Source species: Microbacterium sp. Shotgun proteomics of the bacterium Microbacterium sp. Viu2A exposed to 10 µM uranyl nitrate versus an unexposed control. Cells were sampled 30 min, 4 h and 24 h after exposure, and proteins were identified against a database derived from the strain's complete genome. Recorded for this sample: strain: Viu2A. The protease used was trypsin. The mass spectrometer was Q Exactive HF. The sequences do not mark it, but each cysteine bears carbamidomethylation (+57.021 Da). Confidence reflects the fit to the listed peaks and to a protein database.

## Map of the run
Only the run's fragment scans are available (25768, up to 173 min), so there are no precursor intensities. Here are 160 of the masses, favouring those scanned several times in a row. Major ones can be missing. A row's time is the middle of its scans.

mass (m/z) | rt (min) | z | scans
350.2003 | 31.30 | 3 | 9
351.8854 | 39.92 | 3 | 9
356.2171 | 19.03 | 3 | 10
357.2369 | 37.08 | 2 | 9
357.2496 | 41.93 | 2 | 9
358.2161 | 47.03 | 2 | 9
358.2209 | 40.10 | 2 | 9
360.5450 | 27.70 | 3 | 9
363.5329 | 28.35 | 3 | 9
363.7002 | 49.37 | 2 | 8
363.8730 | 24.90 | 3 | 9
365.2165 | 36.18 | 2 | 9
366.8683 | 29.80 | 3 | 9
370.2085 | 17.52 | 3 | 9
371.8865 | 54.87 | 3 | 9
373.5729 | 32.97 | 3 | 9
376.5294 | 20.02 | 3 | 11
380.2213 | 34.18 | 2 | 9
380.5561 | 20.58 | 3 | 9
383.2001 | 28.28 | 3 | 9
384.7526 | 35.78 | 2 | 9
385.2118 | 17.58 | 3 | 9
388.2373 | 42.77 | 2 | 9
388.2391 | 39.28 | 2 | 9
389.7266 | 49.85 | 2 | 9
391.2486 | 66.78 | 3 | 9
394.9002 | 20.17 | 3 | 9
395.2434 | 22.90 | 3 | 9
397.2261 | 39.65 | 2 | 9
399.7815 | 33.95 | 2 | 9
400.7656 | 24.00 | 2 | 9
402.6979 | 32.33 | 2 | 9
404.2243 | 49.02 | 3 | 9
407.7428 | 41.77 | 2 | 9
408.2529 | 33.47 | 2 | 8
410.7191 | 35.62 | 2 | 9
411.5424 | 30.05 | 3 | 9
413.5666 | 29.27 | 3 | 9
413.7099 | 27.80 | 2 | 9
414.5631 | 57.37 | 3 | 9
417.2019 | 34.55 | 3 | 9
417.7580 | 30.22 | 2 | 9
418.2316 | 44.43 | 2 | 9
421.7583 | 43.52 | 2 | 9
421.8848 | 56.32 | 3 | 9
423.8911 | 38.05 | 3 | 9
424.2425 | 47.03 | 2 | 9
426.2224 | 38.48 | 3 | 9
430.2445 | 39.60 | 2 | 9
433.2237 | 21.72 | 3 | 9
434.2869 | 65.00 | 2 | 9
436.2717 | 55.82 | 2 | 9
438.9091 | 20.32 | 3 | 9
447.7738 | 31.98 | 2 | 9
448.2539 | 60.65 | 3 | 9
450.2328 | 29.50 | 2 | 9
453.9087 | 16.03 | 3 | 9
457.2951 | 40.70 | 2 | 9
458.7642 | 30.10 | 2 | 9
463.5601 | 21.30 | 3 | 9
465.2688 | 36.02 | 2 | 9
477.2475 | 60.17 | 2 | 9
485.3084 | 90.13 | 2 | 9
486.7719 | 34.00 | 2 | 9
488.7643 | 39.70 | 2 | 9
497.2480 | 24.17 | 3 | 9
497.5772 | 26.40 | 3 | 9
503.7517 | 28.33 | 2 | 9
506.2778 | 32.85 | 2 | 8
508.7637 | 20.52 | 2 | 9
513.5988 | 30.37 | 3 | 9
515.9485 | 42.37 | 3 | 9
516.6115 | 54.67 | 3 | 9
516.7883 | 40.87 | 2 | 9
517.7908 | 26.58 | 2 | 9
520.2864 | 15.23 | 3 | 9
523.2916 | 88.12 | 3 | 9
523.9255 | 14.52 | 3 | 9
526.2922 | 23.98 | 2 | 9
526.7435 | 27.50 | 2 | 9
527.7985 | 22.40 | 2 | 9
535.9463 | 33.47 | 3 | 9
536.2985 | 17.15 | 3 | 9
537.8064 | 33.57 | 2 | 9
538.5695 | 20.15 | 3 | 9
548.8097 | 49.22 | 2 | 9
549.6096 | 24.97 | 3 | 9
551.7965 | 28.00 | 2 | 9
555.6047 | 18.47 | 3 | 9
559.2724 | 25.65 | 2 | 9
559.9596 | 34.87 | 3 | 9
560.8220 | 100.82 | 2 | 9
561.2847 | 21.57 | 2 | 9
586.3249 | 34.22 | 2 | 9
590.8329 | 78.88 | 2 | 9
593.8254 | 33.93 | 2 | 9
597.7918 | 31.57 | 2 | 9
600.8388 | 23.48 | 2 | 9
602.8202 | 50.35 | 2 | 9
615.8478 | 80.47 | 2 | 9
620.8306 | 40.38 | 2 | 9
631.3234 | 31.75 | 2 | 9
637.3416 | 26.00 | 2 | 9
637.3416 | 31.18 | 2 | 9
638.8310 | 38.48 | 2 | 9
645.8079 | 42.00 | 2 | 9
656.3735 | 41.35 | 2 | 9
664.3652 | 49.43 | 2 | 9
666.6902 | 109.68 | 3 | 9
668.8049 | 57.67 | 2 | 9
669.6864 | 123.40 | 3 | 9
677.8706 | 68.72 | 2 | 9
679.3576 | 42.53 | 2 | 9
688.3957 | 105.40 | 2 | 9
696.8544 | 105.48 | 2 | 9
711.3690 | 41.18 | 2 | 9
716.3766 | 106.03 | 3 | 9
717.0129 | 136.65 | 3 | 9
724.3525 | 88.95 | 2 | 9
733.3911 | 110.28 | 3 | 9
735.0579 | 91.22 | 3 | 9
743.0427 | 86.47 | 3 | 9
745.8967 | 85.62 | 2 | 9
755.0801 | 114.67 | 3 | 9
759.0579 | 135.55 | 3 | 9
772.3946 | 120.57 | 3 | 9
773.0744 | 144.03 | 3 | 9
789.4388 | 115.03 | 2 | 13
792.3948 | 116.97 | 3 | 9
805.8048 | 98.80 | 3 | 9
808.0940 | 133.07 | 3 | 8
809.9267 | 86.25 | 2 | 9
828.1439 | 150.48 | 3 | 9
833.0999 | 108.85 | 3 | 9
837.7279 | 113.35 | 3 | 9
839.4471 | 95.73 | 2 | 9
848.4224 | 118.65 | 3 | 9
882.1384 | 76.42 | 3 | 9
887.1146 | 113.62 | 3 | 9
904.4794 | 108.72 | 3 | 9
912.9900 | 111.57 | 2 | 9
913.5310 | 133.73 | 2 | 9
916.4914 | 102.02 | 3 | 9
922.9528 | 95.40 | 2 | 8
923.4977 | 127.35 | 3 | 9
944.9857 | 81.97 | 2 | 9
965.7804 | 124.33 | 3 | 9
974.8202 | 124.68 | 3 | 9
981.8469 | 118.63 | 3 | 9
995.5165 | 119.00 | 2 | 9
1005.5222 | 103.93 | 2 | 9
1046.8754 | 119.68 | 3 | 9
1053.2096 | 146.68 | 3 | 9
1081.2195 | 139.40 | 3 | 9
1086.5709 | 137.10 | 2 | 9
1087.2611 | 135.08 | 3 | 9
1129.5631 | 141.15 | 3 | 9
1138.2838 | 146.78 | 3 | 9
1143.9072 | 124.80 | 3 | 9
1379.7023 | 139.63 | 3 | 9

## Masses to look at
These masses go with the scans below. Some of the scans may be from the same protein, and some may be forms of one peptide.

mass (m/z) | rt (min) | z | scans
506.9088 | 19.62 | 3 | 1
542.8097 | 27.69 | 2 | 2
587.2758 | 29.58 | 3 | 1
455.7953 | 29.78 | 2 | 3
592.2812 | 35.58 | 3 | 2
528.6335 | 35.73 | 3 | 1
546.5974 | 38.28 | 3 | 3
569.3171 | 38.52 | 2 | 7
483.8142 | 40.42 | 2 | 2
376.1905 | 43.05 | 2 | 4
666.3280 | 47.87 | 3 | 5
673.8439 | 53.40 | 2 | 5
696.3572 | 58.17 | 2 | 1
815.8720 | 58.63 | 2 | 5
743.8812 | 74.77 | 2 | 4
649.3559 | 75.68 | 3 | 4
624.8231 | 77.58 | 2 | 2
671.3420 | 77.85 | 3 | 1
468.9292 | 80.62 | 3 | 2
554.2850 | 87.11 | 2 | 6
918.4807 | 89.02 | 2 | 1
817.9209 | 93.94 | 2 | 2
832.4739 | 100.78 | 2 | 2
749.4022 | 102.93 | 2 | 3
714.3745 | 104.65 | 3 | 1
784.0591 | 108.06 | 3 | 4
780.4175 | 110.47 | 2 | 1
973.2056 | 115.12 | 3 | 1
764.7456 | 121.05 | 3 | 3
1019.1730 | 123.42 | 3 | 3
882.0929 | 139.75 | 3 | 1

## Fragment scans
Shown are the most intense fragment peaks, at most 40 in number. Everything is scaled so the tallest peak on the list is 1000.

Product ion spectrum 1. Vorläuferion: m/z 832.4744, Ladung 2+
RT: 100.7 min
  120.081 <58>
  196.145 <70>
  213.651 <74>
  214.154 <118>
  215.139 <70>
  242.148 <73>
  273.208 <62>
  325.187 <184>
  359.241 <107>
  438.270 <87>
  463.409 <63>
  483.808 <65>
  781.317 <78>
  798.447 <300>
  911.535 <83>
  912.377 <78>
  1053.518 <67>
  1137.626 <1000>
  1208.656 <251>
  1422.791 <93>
Assigned peaks: a2 214.15; IT internal 215.14; b2 242.15; b3-H2O 325.19; y3 359.24; b4-H2O 438.27; y8 798.45; y9 911.54; y11 1137.63; y12 1208.66; y14 1422.79
Leading candidate: QITIAPELPGGLDAIR (confidence 90%)
From: N-acetylglucosamine-6-phosphate deacetylase (nagA, A0AAD3ZYK9, Microbacterium maritypicum)

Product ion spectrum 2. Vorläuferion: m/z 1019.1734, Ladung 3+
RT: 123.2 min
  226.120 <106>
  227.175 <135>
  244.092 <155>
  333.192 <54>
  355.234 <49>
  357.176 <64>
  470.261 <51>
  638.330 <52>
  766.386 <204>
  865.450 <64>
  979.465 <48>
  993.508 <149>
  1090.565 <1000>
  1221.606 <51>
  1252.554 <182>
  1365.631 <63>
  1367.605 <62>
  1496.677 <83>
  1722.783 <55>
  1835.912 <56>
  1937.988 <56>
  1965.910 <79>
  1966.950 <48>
Assigned peaks: PGA internal 226.12; b2 227.18; QD internal 244.09; y2 333.19; b3 355.23; LQD internal 357.18; b4 470.26; y5 638.33; y7 766.39; y8 865.45; y10 993.51; y11 1090.57; y12 1221.61; b17 1965.91
Leading candidate: ILQDPNTTFRFDASDLMPGAVGAGTFWK (confidence 90%)
From: Extracellular solute-binding protein (PWF71_13310, A0AAJ5V9D1, Microbacterium maritypicum)

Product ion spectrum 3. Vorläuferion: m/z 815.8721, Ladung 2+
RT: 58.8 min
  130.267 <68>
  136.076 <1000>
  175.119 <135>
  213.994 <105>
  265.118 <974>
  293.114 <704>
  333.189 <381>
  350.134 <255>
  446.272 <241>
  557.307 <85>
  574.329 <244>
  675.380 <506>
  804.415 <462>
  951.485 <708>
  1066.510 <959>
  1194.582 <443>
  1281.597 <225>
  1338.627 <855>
Assigned peaks: imm Y 136.08; y1 175.12; a2 265.12; b2 293.11; y3 333.19; b3 350.13; y4 446.27; y5-NH3 557.31; y5 574.33; y6 675.38; y7 804.42; y8 951.49; y9 1066.51; y10 1194.58; y11 1281.60; y12 1338.63
Leading candidate: YEGSQDFETQLGTR (confidence 99%)
From: Extracellular solute-binding protein (PWF71_13310, A0AAJ5V9D1, Microbacterium maritypicum)

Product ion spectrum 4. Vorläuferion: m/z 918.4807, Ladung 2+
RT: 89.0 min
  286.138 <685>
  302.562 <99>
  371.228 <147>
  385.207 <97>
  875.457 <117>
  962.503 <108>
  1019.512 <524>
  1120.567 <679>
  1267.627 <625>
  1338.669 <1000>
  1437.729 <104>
Assigned peaks: b3 286.14; GDLV internal 385.21; y8 875.46; y9 962.50; y10 1019.51; y11 1120.57; y12 1267.63; y13 1338.67; y14 1437.73
Leading candidate: LGDLVAFTGSASTAEQLR (confidence 90%)
From: Putative phenylacetic acid degradation protein PaaN (MLI01_12710, A0A4Y4B432, Microbacterium maritypicum)

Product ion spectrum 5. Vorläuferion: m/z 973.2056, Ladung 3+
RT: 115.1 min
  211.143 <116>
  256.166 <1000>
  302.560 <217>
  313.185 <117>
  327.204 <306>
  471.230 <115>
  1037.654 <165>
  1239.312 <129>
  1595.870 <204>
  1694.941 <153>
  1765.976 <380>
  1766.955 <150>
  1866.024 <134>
Assigned peaks: b3 256.17; LAQ internal 313.19; b4 327.20; y9 1037.65; y14 1595.87; y15 1694.94; y16 1765.98
Leading candidate: AALAQGADLEIVAVNDLTDNKTLAHLLK (confidence 60%)
From: Type I glyceraldehyde-3-phosphate dehydrogenase (gap, A0ACD4B9X8, Microbacterium maritypicum), if the peptide is right

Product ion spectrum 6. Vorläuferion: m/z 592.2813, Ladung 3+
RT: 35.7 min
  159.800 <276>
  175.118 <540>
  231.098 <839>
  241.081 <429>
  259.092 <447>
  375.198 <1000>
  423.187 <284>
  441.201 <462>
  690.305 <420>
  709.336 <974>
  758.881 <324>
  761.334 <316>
Assigned peaks: y1 175.12; a2 231.10; b2-H2O 241.08; b2 259.09; y3 375.20; b4-H2O 441.20; y6 690.31; y13^2 709.34; y7 761.33
Leading candidate: EEVTAQRAEAEADAER (confidence 90%)
From: Cell division initiation protein (MLI01_26730, A0A4Y4B7L8, Microbacterium maritypicum)

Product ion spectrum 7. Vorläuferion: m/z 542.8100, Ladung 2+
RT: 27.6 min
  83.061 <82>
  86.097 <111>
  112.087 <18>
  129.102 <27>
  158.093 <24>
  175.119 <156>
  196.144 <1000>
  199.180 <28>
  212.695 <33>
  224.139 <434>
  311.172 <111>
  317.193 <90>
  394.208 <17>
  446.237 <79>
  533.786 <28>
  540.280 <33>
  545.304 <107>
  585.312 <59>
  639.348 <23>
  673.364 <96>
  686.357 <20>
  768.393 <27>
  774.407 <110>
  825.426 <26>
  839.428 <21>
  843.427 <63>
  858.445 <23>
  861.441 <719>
Assigned peaks: imm L/I 86.10; imm R-NH3 112.09; y1-NH3 158.09; y1 175.12; a2 199.18; y6 585.31; y7 686.36; y9 858.45
Leading candidate: ILTATPAGGQR (confidence 90%)
From: DEAD/DEAH box helicase (PWF71_11020, A0AAJ5V6W4, Microbacterium maritypicum)

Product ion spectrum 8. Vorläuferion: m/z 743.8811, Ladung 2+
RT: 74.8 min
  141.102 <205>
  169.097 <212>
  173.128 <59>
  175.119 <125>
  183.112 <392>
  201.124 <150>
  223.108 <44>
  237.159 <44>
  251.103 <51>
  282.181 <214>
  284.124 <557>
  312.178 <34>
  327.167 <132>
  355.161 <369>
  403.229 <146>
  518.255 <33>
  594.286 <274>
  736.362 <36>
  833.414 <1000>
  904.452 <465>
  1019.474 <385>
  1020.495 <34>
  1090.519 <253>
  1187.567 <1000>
Assigned peaks: PA-CO internal 141.10; PA internal 169.10; a2 173.13; y1 175.12; b2-H2O 183.11; b2 201.12; b3-H2O 282.18; PAD internal 284.12; PADA internal 355.16; y3 403.23; y4 518.26; y11^2 594.29; y6 736.36; y7 833.41; y8 904.45; y9 1019.47; y10 1090.52; y11 1187.57
Leading candidate: VTVPADAPFADVER (confidence 99%)
From: a variant or close relative of Peptidyl-prolyl cis-trans isomerase (F6W70_06600, A0AAD3X4C4, Microbacterium maritypicum)

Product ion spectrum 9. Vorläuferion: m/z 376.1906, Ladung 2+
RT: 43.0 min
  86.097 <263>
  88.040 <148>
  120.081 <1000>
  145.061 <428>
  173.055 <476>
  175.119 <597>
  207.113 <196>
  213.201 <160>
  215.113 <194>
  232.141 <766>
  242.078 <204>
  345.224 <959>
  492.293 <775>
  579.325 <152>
Assigned peaks: imm L/I 86.10; a1 88.04; imm F 120.08; a2 145.06; b2 173.06; y1 175.12; y2-NH3 215.11; y2 232.14; b3-H2O 242.08; y3 345.22; y4 492.29; y5 579.33
Leading candidate: DGSFLGR (confidence 99%)
From: Putative phenylacetic acid degradation protein PaaN (MLI01_12710, A0A4Y4B432, Microbacterium maritypicum)

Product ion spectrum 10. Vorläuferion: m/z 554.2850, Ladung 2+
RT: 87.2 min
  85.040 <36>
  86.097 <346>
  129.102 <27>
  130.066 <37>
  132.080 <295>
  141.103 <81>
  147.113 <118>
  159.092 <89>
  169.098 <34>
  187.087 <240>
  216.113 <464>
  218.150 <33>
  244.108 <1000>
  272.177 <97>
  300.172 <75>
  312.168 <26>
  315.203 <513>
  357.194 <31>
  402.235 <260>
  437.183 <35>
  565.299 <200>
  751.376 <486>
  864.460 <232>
Assigned peaks: imm L/I 86.10; y1-H2O 129.10; PA-CO internal 141.10; y1 147.11; imm W 159.09; PA internal 169.10; a2 216.11; y2 218.15; b2 244.11; WI-CO internal 272.18; WI internal 300.17; y3 315.20; b3 357.19; y4 402.24; WYS internal 437.18; y5 565.30; y6 751.38; y7 864.46
Leading candidate: GWIWYSPAK (confidence 99%)
From: Extracellular solute-binding protein (PWF71_13310, A0AAJ5V9D1, Microbacterium maritypicum)

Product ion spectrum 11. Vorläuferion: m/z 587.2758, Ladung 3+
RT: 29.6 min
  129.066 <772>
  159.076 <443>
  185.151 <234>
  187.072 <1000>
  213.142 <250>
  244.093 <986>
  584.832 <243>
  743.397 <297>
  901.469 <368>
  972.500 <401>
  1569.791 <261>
Assigned peaks: b2 129.07; AS internal 159.08; AD internal 187.07; b3 244.09; y7 743.40; y9 901.47; y10 972.50
Leading candidate: GADADADTAASAHLASSTK (confidence 90%)
From: isochorismate synthase (F6W70_02810, A0AAD3X336, Microbacterium maritypicum)

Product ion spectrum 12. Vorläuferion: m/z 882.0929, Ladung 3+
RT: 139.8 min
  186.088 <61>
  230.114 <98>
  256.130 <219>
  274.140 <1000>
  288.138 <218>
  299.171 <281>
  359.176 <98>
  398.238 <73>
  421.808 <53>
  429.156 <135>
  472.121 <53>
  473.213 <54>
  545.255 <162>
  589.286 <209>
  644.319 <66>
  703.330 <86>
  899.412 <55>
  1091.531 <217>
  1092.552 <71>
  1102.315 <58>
Assigned peaks: TQ internal 230.11; y3-H2O 256.13; y3 274.14; b3 288.14; b4 359.18; QTGW internal 473.21; b5 545.26; b6 644.32; b9-NH3 899.41
Leading candidate: GMVAWVNGTPTDDVLTQIQTGWPAS (confidence 60%)
From: Extracellular solute-binding protein (PWF71_13310, A0AAJ5V9D1, Microbacterium maritypicum), if the peptide is right

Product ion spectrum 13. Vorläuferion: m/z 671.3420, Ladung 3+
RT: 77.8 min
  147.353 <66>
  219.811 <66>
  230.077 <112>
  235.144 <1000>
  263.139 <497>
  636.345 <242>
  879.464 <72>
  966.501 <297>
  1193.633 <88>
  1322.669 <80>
Assigned peaks: DGG internal 230.08; a2 235.14; b2 263.14; y6 636.35; y8 879.46; y9 966.50; y11 1193.63; y12 1322.67
Leading candidate: VYVDGGVENLSKDGSFLGR (confidence 90%)
From: Putative phenylacetic acid degradation protein PaaN (MLI01_12710, A0A4Y4B432, Microbacterium maritypicum)

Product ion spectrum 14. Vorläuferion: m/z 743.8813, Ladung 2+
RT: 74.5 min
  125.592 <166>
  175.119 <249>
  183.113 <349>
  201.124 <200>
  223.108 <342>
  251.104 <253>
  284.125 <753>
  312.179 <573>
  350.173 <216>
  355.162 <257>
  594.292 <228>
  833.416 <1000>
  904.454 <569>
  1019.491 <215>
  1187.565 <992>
Same precursor as scan 8 and at about the same time. Shared peaks include that scan's b2, y1, y7, y8, y9, y11 and y11^2.
Assigned peaks: y1 175.12; b2-H2O 183.11; b2 201.12; PAD internal 284.13; PADA internal 355.16; y11^2 594.29; y7 833.42; y8 904.45; y9 1019.49; y11 1187.57
Leading candidate: VTVPADAPFADVER (confidence 90%)
From: a variant or close relative of Peptidyl-prolyl cis-trans isomerase (F6W70_06600, A0AAD3X4C4, Microbacterium maritypicum)

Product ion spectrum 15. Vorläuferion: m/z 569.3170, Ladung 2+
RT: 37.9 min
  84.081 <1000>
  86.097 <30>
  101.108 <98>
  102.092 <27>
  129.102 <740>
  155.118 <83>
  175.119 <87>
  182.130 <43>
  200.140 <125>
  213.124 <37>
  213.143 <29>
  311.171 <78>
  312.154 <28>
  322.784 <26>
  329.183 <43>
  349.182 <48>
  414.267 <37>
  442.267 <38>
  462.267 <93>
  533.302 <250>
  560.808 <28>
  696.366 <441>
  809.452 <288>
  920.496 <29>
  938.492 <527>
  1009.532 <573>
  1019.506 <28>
Assigned peaks: imm K-NH3 84.08; imm L/I 86.10; a1 101.11; y1 175.12; b2-H2O 182.13; b2 200.14; b3-H2O 311.17; b3-NH3 312.15; b3 329.18; y3 349.18; b4 442.27; y4 462.27; y5 533.30; parent-NH3^2 560.81; y6 696.37; y7 809.45; y8 938.49; y9 1009.53
Leading candidate: KAELYALSSR (confidence 99%)
From: Putative phenylacetic acid degradation protein PaaN (MLI01_12710, A0A4Y4B432, Microbacterium maritypicum)

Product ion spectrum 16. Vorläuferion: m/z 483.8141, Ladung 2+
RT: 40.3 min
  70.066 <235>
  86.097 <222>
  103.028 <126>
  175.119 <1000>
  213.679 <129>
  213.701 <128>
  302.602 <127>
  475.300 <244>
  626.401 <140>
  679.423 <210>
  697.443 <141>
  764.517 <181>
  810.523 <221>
Assigned peaks: imm P 70.07; imm L/I 86.10; y1 175.12; parent-NH3^2 475.30; y6 626.40; b7 679.42; y7 697.44; y8 810.52
Leading candidate: RLAPVAALR (confidence 99%)
From: Hydantoinase (MLI01_21210, A0A4Y4B6H7, Microbacterium maritypicum)

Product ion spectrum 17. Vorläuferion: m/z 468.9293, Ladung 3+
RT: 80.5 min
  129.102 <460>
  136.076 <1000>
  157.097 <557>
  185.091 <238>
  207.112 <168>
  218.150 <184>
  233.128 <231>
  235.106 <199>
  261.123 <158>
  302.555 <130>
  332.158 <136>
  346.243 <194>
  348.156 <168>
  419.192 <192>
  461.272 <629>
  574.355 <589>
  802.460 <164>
Assigned peaks: y1-H2O 129.10; imm Y 136.08; a2 157.10; b2 185.09; YA-CO internal 207.11; y2 218.15; PY-CO internal 233.13; YA internal 235.11; PY internal 261.12; PYA internal 332.16; y3 346.24; b3 348.16; b4 419.19; y4 461.27; y5 574.36; y7 802.46
Leading candidate: SPYAALDLLDKAK (confidence 99%)
From: 3-hydroxyacyl-CoA dehydrogenase (MLI01_19590, A0A4Y4B9V7, Microbacterium maritypicum)

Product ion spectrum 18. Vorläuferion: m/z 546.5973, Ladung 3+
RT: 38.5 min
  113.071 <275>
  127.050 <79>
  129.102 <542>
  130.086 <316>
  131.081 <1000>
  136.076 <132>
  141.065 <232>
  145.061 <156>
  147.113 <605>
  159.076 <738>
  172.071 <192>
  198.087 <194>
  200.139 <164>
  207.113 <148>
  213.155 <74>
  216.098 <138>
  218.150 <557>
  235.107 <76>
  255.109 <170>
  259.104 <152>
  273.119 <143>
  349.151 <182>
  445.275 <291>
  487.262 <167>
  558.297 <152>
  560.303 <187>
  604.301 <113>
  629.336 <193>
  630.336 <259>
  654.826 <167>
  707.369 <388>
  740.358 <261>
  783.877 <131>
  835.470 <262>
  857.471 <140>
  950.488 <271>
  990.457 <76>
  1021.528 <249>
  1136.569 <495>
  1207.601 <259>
Assigned peaks: SG-H2O internal 127.05; y1-H2O 129.10; y1-NH3 130.09; a2 131.08; b2-H2O 141.07; SG internal 145.06; y1 147.11; b2 159.08; GN internal 172.07; b3-H2O 198.09; y2-H2O 200.14; b3 216.10; y2 218.15; GNT-H2O internal 255.11; SGN internal 259.10; GNT internal 273.12; y4 445.28; y5 560.30; y11^2 604.30; y12^2 654.83; y6 707.37; y14^2 740.36; y15^2 783.88; y7 835.47; y8 950.49; y9 1021.53; y10 1136.57; y11 1207.60
Leading candidate: ASGNTADADKFDNLAK (confidence 99%)
From: PspA/IM30 family protein (F6W70_06225, A0AAD3X4A0, Microbacterium maritypicum)

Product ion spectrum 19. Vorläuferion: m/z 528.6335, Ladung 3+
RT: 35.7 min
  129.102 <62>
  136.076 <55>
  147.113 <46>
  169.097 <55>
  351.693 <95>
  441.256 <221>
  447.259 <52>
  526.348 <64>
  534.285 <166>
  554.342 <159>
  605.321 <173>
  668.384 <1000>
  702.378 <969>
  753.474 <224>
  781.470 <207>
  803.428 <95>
Assigned peaks: y1-H2O 129.10; y1 147.11; PA internal 169.10; y8^2 351.69; b5 441.26; y5 447.26; a6 526.35; y6 534.29; b6 554.34; y7 605.32; b7 668.38; y8 702.38; a8 753.47; b8 781.47; y9 803.43
Leading candidate: ARAAAINITPASTGAAK (confidence 99%)
From: Type I glyceraldehyde-3-phosphate dehydrogenase (gap, A0ACD4B9X8, Microbacterium maritypicum)

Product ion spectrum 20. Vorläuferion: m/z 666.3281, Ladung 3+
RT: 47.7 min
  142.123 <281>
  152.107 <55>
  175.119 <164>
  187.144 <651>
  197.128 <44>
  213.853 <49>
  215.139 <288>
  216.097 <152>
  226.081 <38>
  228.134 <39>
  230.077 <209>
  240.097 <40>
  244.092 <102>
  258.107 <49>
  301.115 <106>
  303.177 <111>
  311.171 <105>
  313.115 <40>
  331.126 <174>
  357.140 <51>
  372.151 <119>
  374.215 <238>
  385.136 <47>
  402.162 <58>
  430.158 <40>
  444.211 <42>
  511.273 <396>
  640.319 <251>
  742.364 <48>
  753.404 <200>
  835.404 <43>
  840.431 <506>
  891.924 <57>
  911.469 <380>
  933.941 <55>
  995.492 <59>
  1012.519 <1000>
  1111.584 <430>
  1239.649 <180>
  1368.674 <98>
Assigned peaks: y1 175.12; a2 187.14; b2-H2O 197.13; b2 215.14; TN internal 216.10; NE-H2O internal 226.08; QV internal 228.13; ND internal 230.08; EQ-H2O internal 240.10; NE internal 244.09; EQ internal 258.11; NDA internal 301.12; y2 303.18; b3-H2O 311.17; TND-H2O internal 313.12; TND internal 331.13; NEQ internal 372.15; y3 374.22; TNDA internal 402.16; DANE internal 430.16; b4 444.21; y4 511.27; y5 640.32; y6 753.40; y7 840.43; y16^2 891.92; y8 911.47; y17-NH3^2 933.94; y9-NH3 995.49; y9 1012.52; y10 1111.58; y11 1239.65; y12 1368.67
Leading candidate: ITNDANEQVTASLEHAQR (confidence 99%)
From: Cell division initiation protein (MLI01_26730, A0A4Y4B7L8, Microbacterium maritypicum)

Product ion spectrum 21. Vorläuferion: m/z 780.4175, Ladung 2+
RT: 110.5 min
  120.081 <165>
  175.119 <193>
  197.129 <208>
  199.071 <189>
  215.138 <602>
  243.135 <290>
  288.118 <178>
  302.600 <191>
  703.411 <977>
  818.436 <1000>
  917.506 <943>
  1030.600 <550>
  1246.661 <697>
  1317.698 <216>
Assigned peaks: y1 175.12; a2 215.14; b2 243.14; ASE internal 288.12; y7 703.41; y8 818.44; y9 917.51; y10 1030.60; y12 1246.66; y13 1317.70
Leading candidate: ELASEIVDGLTSAVR (confidence 99%)
From: Hydantoinase (MLI01_21210, A0A4Y4B6H7, Microbacterium maritypicum)

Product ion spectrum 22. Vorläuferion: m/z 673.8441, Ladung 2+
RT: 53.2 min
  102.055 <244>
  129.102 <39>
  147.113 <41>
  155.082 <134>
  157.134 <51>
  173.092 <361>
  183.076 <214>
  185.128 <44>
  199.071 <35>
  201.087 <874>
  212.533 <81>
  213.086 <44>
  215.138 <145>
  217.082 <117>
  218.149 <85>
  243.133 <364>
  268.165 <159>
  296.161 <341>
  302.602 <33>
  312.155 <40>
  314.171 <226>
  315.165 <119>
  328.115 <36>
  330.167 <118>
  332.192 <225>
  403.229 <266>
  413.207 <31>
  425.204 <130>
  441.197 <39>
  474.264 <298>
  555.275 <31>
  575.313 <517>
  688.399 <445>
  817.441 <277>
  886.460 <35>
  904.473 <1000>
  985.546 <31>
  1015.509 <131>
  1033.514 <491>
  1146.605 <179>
Assigned peaks: a1 102.06; y1-H2O 129.10; y1 147.11; AL-CO internal 157.13; a2 173.09; b2-H2O 183.08; AL internal 185.13; ES-H2O internal 199.07; b2 201.09; LT internal 215.14; ES internal 217.08; y2 218.15; LE internal 243.13; b3-H2O 296.16; LES-H2O internal 312.16; b3 314.17; y3-NH3 315.17; LES internal 330.17; y3 332.19; y4 403.23; b4-H2O 425.20; y5 474.26; y6 575.31; y7 688.40; y8 817.44; y9-H2O 886.46; y9 904.47; y10 1033.51; y11 1146.61
Leading candidate: EALESELTAANAK (confidence 99%)
From: Cell division initiation protein (MLI01_26730, A0A4Y4B7L8, Microbacterium maritypicum)

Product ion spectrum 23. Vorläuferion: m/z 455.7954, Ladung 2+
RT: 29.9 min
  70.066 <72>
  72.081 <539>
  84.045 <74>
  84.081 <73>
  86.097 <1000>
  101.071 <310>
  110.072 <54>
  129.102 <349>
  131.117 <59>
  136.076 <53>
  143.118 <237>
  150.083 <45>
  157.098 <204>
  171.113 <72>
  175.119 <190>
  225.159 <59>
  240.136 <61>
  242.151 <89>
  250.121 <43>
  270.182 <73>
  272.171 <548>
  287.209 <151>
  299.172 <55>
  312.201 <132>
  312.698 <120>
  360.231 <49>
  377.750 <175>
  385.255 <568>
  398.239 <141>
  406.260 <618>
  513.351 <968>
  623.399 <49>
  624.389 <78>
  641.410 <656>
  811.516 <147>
Assigned peaks: imm P 70.07; imm V 72.08; imm Q-NH3 84.05; imm K-NH3 84.08; imm L/I 86.10; imm Q 101.07; a2 129.10; GL-CO internal 143.12; b2 157.10; GL internal 171.11; y1 175.12; LQ internal 242.15; b3 270.18; y2 272.17; GLQ internal 299.17; y5-NH3^2 312.70; b7-NH3^2 360.23; y6^2 377.75; y3 385.26; b4 398.24; y7^2 406.26; y4 513.35; y5-NH3 624.39; y5 641.41; y7 811.52
Leading candidate: VGLQKLPR (confidence 99%)
From: Small ribosomal subunit protein uS14 (rpsN, A0A147F112, Microbacterium testaceum)

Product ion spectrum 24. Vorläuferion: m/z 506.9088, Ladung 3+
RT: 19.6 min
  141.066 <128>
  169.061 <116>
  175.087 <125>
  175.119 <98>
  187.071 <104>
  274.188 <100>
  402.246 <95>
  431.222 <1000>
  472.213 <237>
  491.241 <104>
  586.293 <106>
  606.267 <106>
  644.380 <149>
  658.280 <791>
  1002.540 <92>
Assigned peaks: b2-H2O 169.06; y1 175.12; b2 187.07; y7^2 431.22; DAER internal 472.21; y4 491.24; y5 606.27; b6 658.28
Leading candidate: ADAERDVRDMNAR (confidence 90%)
From: Cell division initiation protein (MLI01_26730, A0A4Y4B7L8, Microbacterium maritypicum)

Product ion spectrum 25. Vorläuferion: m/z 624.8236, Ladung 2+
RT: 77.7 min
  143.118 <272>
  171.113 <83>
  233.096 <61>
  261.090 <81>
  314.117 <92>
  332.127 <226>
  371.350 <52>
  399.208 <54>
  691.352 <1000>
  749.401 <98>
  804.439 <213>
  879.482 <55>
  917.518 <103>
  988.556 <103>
Assigned peaks: a2 233.10; b2 261.09; b3-H2O 314.12; b3 332.13; y7 691.35; y8 804.44; y9 917.52; y10 988.56
Leading candidate: EMALLPYAGAGR (confidence 90%)
From: 30S ribosomal protein S18 (rpsR, A0ACD4B6I2, Microbacterium maritypicum)

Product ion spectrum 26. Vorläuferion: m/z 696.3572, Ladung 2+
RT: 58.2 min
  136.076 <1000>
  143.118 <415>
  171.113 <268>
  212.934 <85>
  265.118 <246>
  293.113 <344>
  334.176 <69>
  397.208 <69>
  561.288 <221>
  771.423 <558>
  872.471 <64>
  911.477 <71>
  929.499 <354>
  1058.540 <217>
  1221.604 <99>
Assigned peaks: imm Y 136.08; a2 143.12; b2 171.11; YE-CO internal 265.12; YE internal 293.11; b3 334.18; PIAD internal 397.21; y5 561.29; y7 771.42; y8 872.47; y9-H2O 911.48; y9 929.50; y10 1058.54; y11 1221.60
Leading candidate: AVYEGTPIADVEK (confidence 99%)
From: 3-hydroxyacyl-CoA dehydrogenase (MLI01_19590, A0A4Y4B9V7, Microbacterium maritypicum)

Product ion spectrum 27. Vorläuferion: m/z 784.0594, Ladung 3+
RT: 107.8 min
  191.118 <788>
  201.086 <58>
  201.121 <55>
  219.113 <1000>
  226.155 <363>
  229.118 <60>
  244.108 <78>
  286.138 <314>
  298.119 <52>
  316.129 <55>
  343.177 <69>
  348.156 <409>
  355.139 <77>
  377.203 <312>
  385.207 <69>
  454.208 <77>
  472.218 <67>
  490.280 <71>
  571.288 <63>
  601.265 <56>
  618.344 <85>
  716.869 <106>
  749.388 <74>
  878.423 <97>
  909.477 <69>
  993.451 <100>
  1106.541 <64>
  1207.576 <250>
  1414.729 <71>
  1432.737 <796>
Assigned peaks: a2 191.12; AE internal 201.09; VE-CO internal 201.12; b2 219.11; PK internal 226.16; VE internal 229.12; WG internal 244.11; GVE internal 286.14; EW-H2O internal 298.12; EW internal 316.13; WGV internal 343.18; b3 348.16; y3 377.20; GVEV internal 385.21; EWGV internal 472.22; y4 490.28; y6 618.34; y13^2 716.87; y7 749.39; y8 878.42; y9 993.45; y10 1106.54; y11 1207.58; y13-H2O 1414.73; y13 1432.74
Leading candidate: FAEWGVEVPKTLDEMGALTEK (confidence 99%)
From: a variant or close relative of Extracellular solute-binding protein (PWF71_13310, A0AAJ5V9D1, Microbacterium maritypicum)

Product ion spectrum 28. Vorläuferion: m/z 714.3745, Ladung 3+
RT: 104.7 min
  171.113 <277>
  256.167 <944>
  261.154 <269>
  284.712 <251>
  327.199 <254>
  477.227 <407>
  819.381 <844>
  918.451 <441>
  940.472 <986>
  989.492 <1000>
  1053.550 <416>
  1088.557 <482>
Assigned peaks: VA internal 171.11; b3 256.17; y2 261.15; b4 327.20; y4 477.23; y7 819.38; y8 918.45; b10 940.47; y9 989.49; b11 1053.55; y10 1088.56
Leading candidate: AALAQGADLEIVAVNDLTDNK (confidence 90%)
From: Type I glyceraldehyde-3-phosphate dehydrogenase (gap, A0ACD4B9X8, Microbacterium maritypicum)

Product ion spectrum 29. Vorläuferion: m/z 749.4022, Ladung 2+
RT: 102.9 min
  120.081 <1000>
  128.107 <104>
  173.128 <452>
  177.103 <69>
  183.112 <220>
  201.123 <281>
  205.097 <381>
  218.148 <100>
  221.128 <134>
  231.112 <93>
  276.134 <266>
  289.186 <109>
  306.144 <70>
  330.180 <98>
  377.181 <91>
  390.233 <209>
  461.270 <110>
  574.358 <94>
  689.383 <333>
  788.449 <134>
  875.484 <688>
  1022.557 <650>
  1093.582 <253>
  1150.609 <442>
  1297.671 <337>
Assigned peaks: none made
Leading candidate: not identified

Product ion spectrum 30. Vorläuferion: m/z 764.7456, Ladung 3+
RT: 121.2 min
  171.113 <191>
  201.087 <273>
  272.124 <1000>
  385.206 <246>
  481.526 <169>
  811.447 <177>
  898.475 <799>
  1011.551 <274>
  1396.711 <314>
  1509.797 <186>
Assigned peaks: VA internal 171.11; AE internal 201.09; b3 272.12; b4 385.21; y7 811.45; y8 898.48; y9 1011.55; y14 1396.71; y15 1509.80
Leading candidate: AAEIVAEVLGADAAISLSHEIGR (confidence 90%)
From: Hydantoinase (MLI01_21210, A0A4Y4B6H7, Microbacterium maritypicum)

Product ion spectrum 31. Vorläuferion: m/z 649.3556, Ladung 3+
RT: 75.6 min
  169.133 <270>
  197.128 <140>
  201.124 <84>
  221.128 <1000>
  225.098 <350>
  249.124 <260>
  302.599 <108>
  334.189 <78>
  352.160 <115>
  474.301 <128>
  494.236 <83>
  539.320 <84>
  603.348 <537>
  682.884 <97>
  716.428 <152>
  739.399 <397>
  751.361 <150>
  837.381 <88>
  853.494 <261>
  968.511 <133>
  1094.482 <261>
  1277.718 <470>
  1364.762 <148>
Assigned peaks: PV-CO internal 169.13; PV internal 197.13; VT internal 201.12; a2 221.13; HS internal 225.10; b2 249.12; PVH internal 334.19; y4 474.30; y5 603.35; y12^2 682.88; y6 716.43; y7 853.49; y8 968.51; y11 1277.72; y12 1364.76
Leading candidate: TFPVHSPVIDHIEVVTR (confidence 99%)
From: Large ribosomal subunit protein bL19 (rplS, A0A4Y4B2M0, Microbacterium maritypicum)

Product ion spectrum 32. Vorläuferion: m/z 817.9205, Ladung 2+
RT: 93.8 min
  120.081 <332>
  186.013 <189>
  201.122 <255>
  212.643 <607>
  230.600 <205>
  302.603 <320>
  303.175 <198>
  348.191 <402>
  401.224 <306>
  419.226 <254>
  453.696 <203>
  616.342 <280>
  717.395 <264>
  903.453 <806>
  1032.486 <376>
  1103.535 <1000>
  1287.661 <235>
Assigned peaks: imm F 120.08; b2 201.12; b3 348.19; b4-H2O 401.22; b4 419.23; y6 616.34; y7 717.40; y9 903.45; y10 1032.49; y11 1103.54; y13 1287.66
Leading candidate: SLFALAEADTGPSLSR (confidence 99%)
From: Iron-containing redox enzyme family protein (MLI01_27830, A0A4Y4B7X9, Microbacterium maritypicum)

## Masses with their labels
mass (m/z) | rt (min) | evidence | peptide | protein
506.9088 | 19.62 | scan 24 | ADAERDVRDMNAR | Cell division initiation protein (A0A4Y4B7L8)
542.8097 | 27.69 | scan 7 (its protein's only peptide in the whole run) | ILTATPAGGQR | DEAD/DEAH box helicase (A0AAJ5V6W4) (rests on one peptide)
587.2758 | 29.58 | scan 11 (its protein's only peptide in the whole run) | GADADADTAASAHLASSTK | isochorismate synthase (A0AAD3X336) (rests on one peptide)
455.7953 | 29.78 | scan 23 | VGLQKLPR | rpsN
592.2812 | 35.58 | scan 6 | EEVTAQRAEAEADAER | Cell division initiation protein (A0A4Y4B7L8)
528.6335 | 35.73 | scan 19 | ARAAAINITPASTGAAK | gap
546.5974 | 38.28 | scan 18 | ASGNTADADKFDNLAK | PspA/IM30 family protein (A0AAD3X4A0)
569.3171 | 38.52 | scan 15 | KAELYALSSR | Putative phenylacetic acid degradation protein PaaN (A0A4Y4B432)
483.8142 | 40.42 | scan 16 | RLAPVAALR | Hydantoinase (A0A4Y4B6H7)
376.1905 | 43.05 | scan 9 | DGSFLGR | Putative phenylacetic acid degradation protein PaaN (A0A4Y4B432)
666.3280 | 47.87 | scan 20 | ITNDANEQVTASLEHAQR | Cell division initiation protein (A0A4Y4B7L8)
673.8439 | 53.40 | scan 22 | EALESELTAANAK | Cell division initiation protein (A0A4Y4B7L8)
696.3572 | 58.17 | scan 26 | AVYEGTPIADVEK | 3-hydroxyacyl-CoA dehydrogenase (A0A4Y4B9V7)
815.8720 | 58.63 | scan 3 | YEGSQDFETQLGTR | Extracellular solute-binding protein (A0AAJ5V9D1)
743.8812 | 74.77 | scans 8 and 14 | VTVPADAPFADVER | a variant or close relative of Peptidyl-prolyl cis-trans isomerase (A0AAD3X4C4)
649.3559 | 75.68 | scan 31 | TFPVHSPVIDHIEVVTR | rplS
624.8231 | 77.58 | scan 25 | EMALLPYAGAGR | rpsR
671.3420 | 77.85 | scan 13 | VYVDGGVENLSKDGSFLGR | Putative phenylacetic acid degradation protein PaaN (A0A4Y4B432)
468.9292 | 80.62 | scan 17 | SPYAALDLLDKAK | 3-hydroxyacyl-CoA dehydrogenase (A0A4Y4B9V7)
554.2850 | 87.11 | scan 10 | GWIWYSPAK | Extracellular solute-binding protein (A0AAJ5V9D1)
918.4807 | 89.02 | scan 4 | LGDLVAFTGSASTAEQLR | Putative phenylacetic acid degradation protein PaaN (A0A4Y4B432)
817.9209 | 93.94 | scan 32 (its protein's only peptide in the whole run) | SLFALAEADTGPSLSR | Iron-containing redox enzyme family protein (A0A4Y4B7X9) (rests on one peptide)
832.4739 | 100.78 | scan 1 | QITIAPELPGGLDAIR | nagA
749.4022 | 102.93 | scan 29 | unknown | -
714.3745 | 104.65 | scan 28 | AALAQGADLEIVAVNDLTDNK | gap
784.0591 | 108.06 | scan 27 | FAEWGVEVPKTLDEMGALTEK | a variant or close relative of Extracellular solute-binding protein (A0AAJ5V9D1)
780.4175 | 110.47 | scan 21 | ELASEIVDGLTSAVR | Hydantoinase (A0A4Y4B6H7)
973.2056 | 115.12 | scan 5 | AALAQGADLEIVAVNDLTDNKTLAHLLK (uncertain) | gap, if the peptide is right
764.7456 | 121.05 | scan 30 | AAEIVAEVLGADAAISLSHEIGR | Hydantoinase (A0A4Y4B6H7)
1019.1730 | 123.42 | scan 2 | ILQDPNTTFRFDASDLMPGAVGAGTFWK | Extracellular solute-binding protein (A0AAJ5V9D1)
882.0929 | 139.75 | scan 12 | GMVAWVNGTPTDDVLTQIQTGWPAS (uncertain) | Extracellular solute-binding protein (A0AAJ5V9D1), if the peptide is right

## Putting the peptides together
- Scans 2, 3, 10 and 27: 4 peptides of Extracellular solute-binding protein (PWF71_13310, A0AAJ5V9D1, Microbacterium maritypicum) or of its close relatives. Scan 12 may belong here too.
- Scans 4, 9, 13 and 15: 4 peptides of Putative phenylacetic acid degradation protein PaaN (MLI01_12710, A0A4Y4B432, Microbacterium maritypicum). These scans cover residues 82-91, 126-144 and 227-244 of its 693 residues.
- Scans 6, 20, 22 and 24: 4 peptides of Cell division initiation protein (MLI01_26730, A0A4Y4B7L8, Microbacterium maritypicum). These scans cover residues 103-115, 178-193, 265-277 and 310-327 of its 479 residues.
- Scans 16, 21 and 30: 3 peptides of Hydantoinase (MLI01_21210, A0A4Y4B6H7, Microbacterium maritypicum). These scans cover residues 59-67, 148-170 and 188-202 of its 499 residues.
- Scans 17 and 26: 2 peptides of 3-hydroxyacyl-CoA dehydrogenase (MLI01_19590, A0A4Y4B9V7, Microbacterium maritypicum). These scans cover residues 280-292 and 546-558 of its 718 residues.
- Scans 19 and 28: 2 peptides of Type I glyceraldehyde-3-phosphate dehydrogenase (gap, A0ACD4B9X8, Microbacterium maritypicum). These scans cover residues 20-40 and 199-215 of its 336 residues. Scan 5 may belong here too.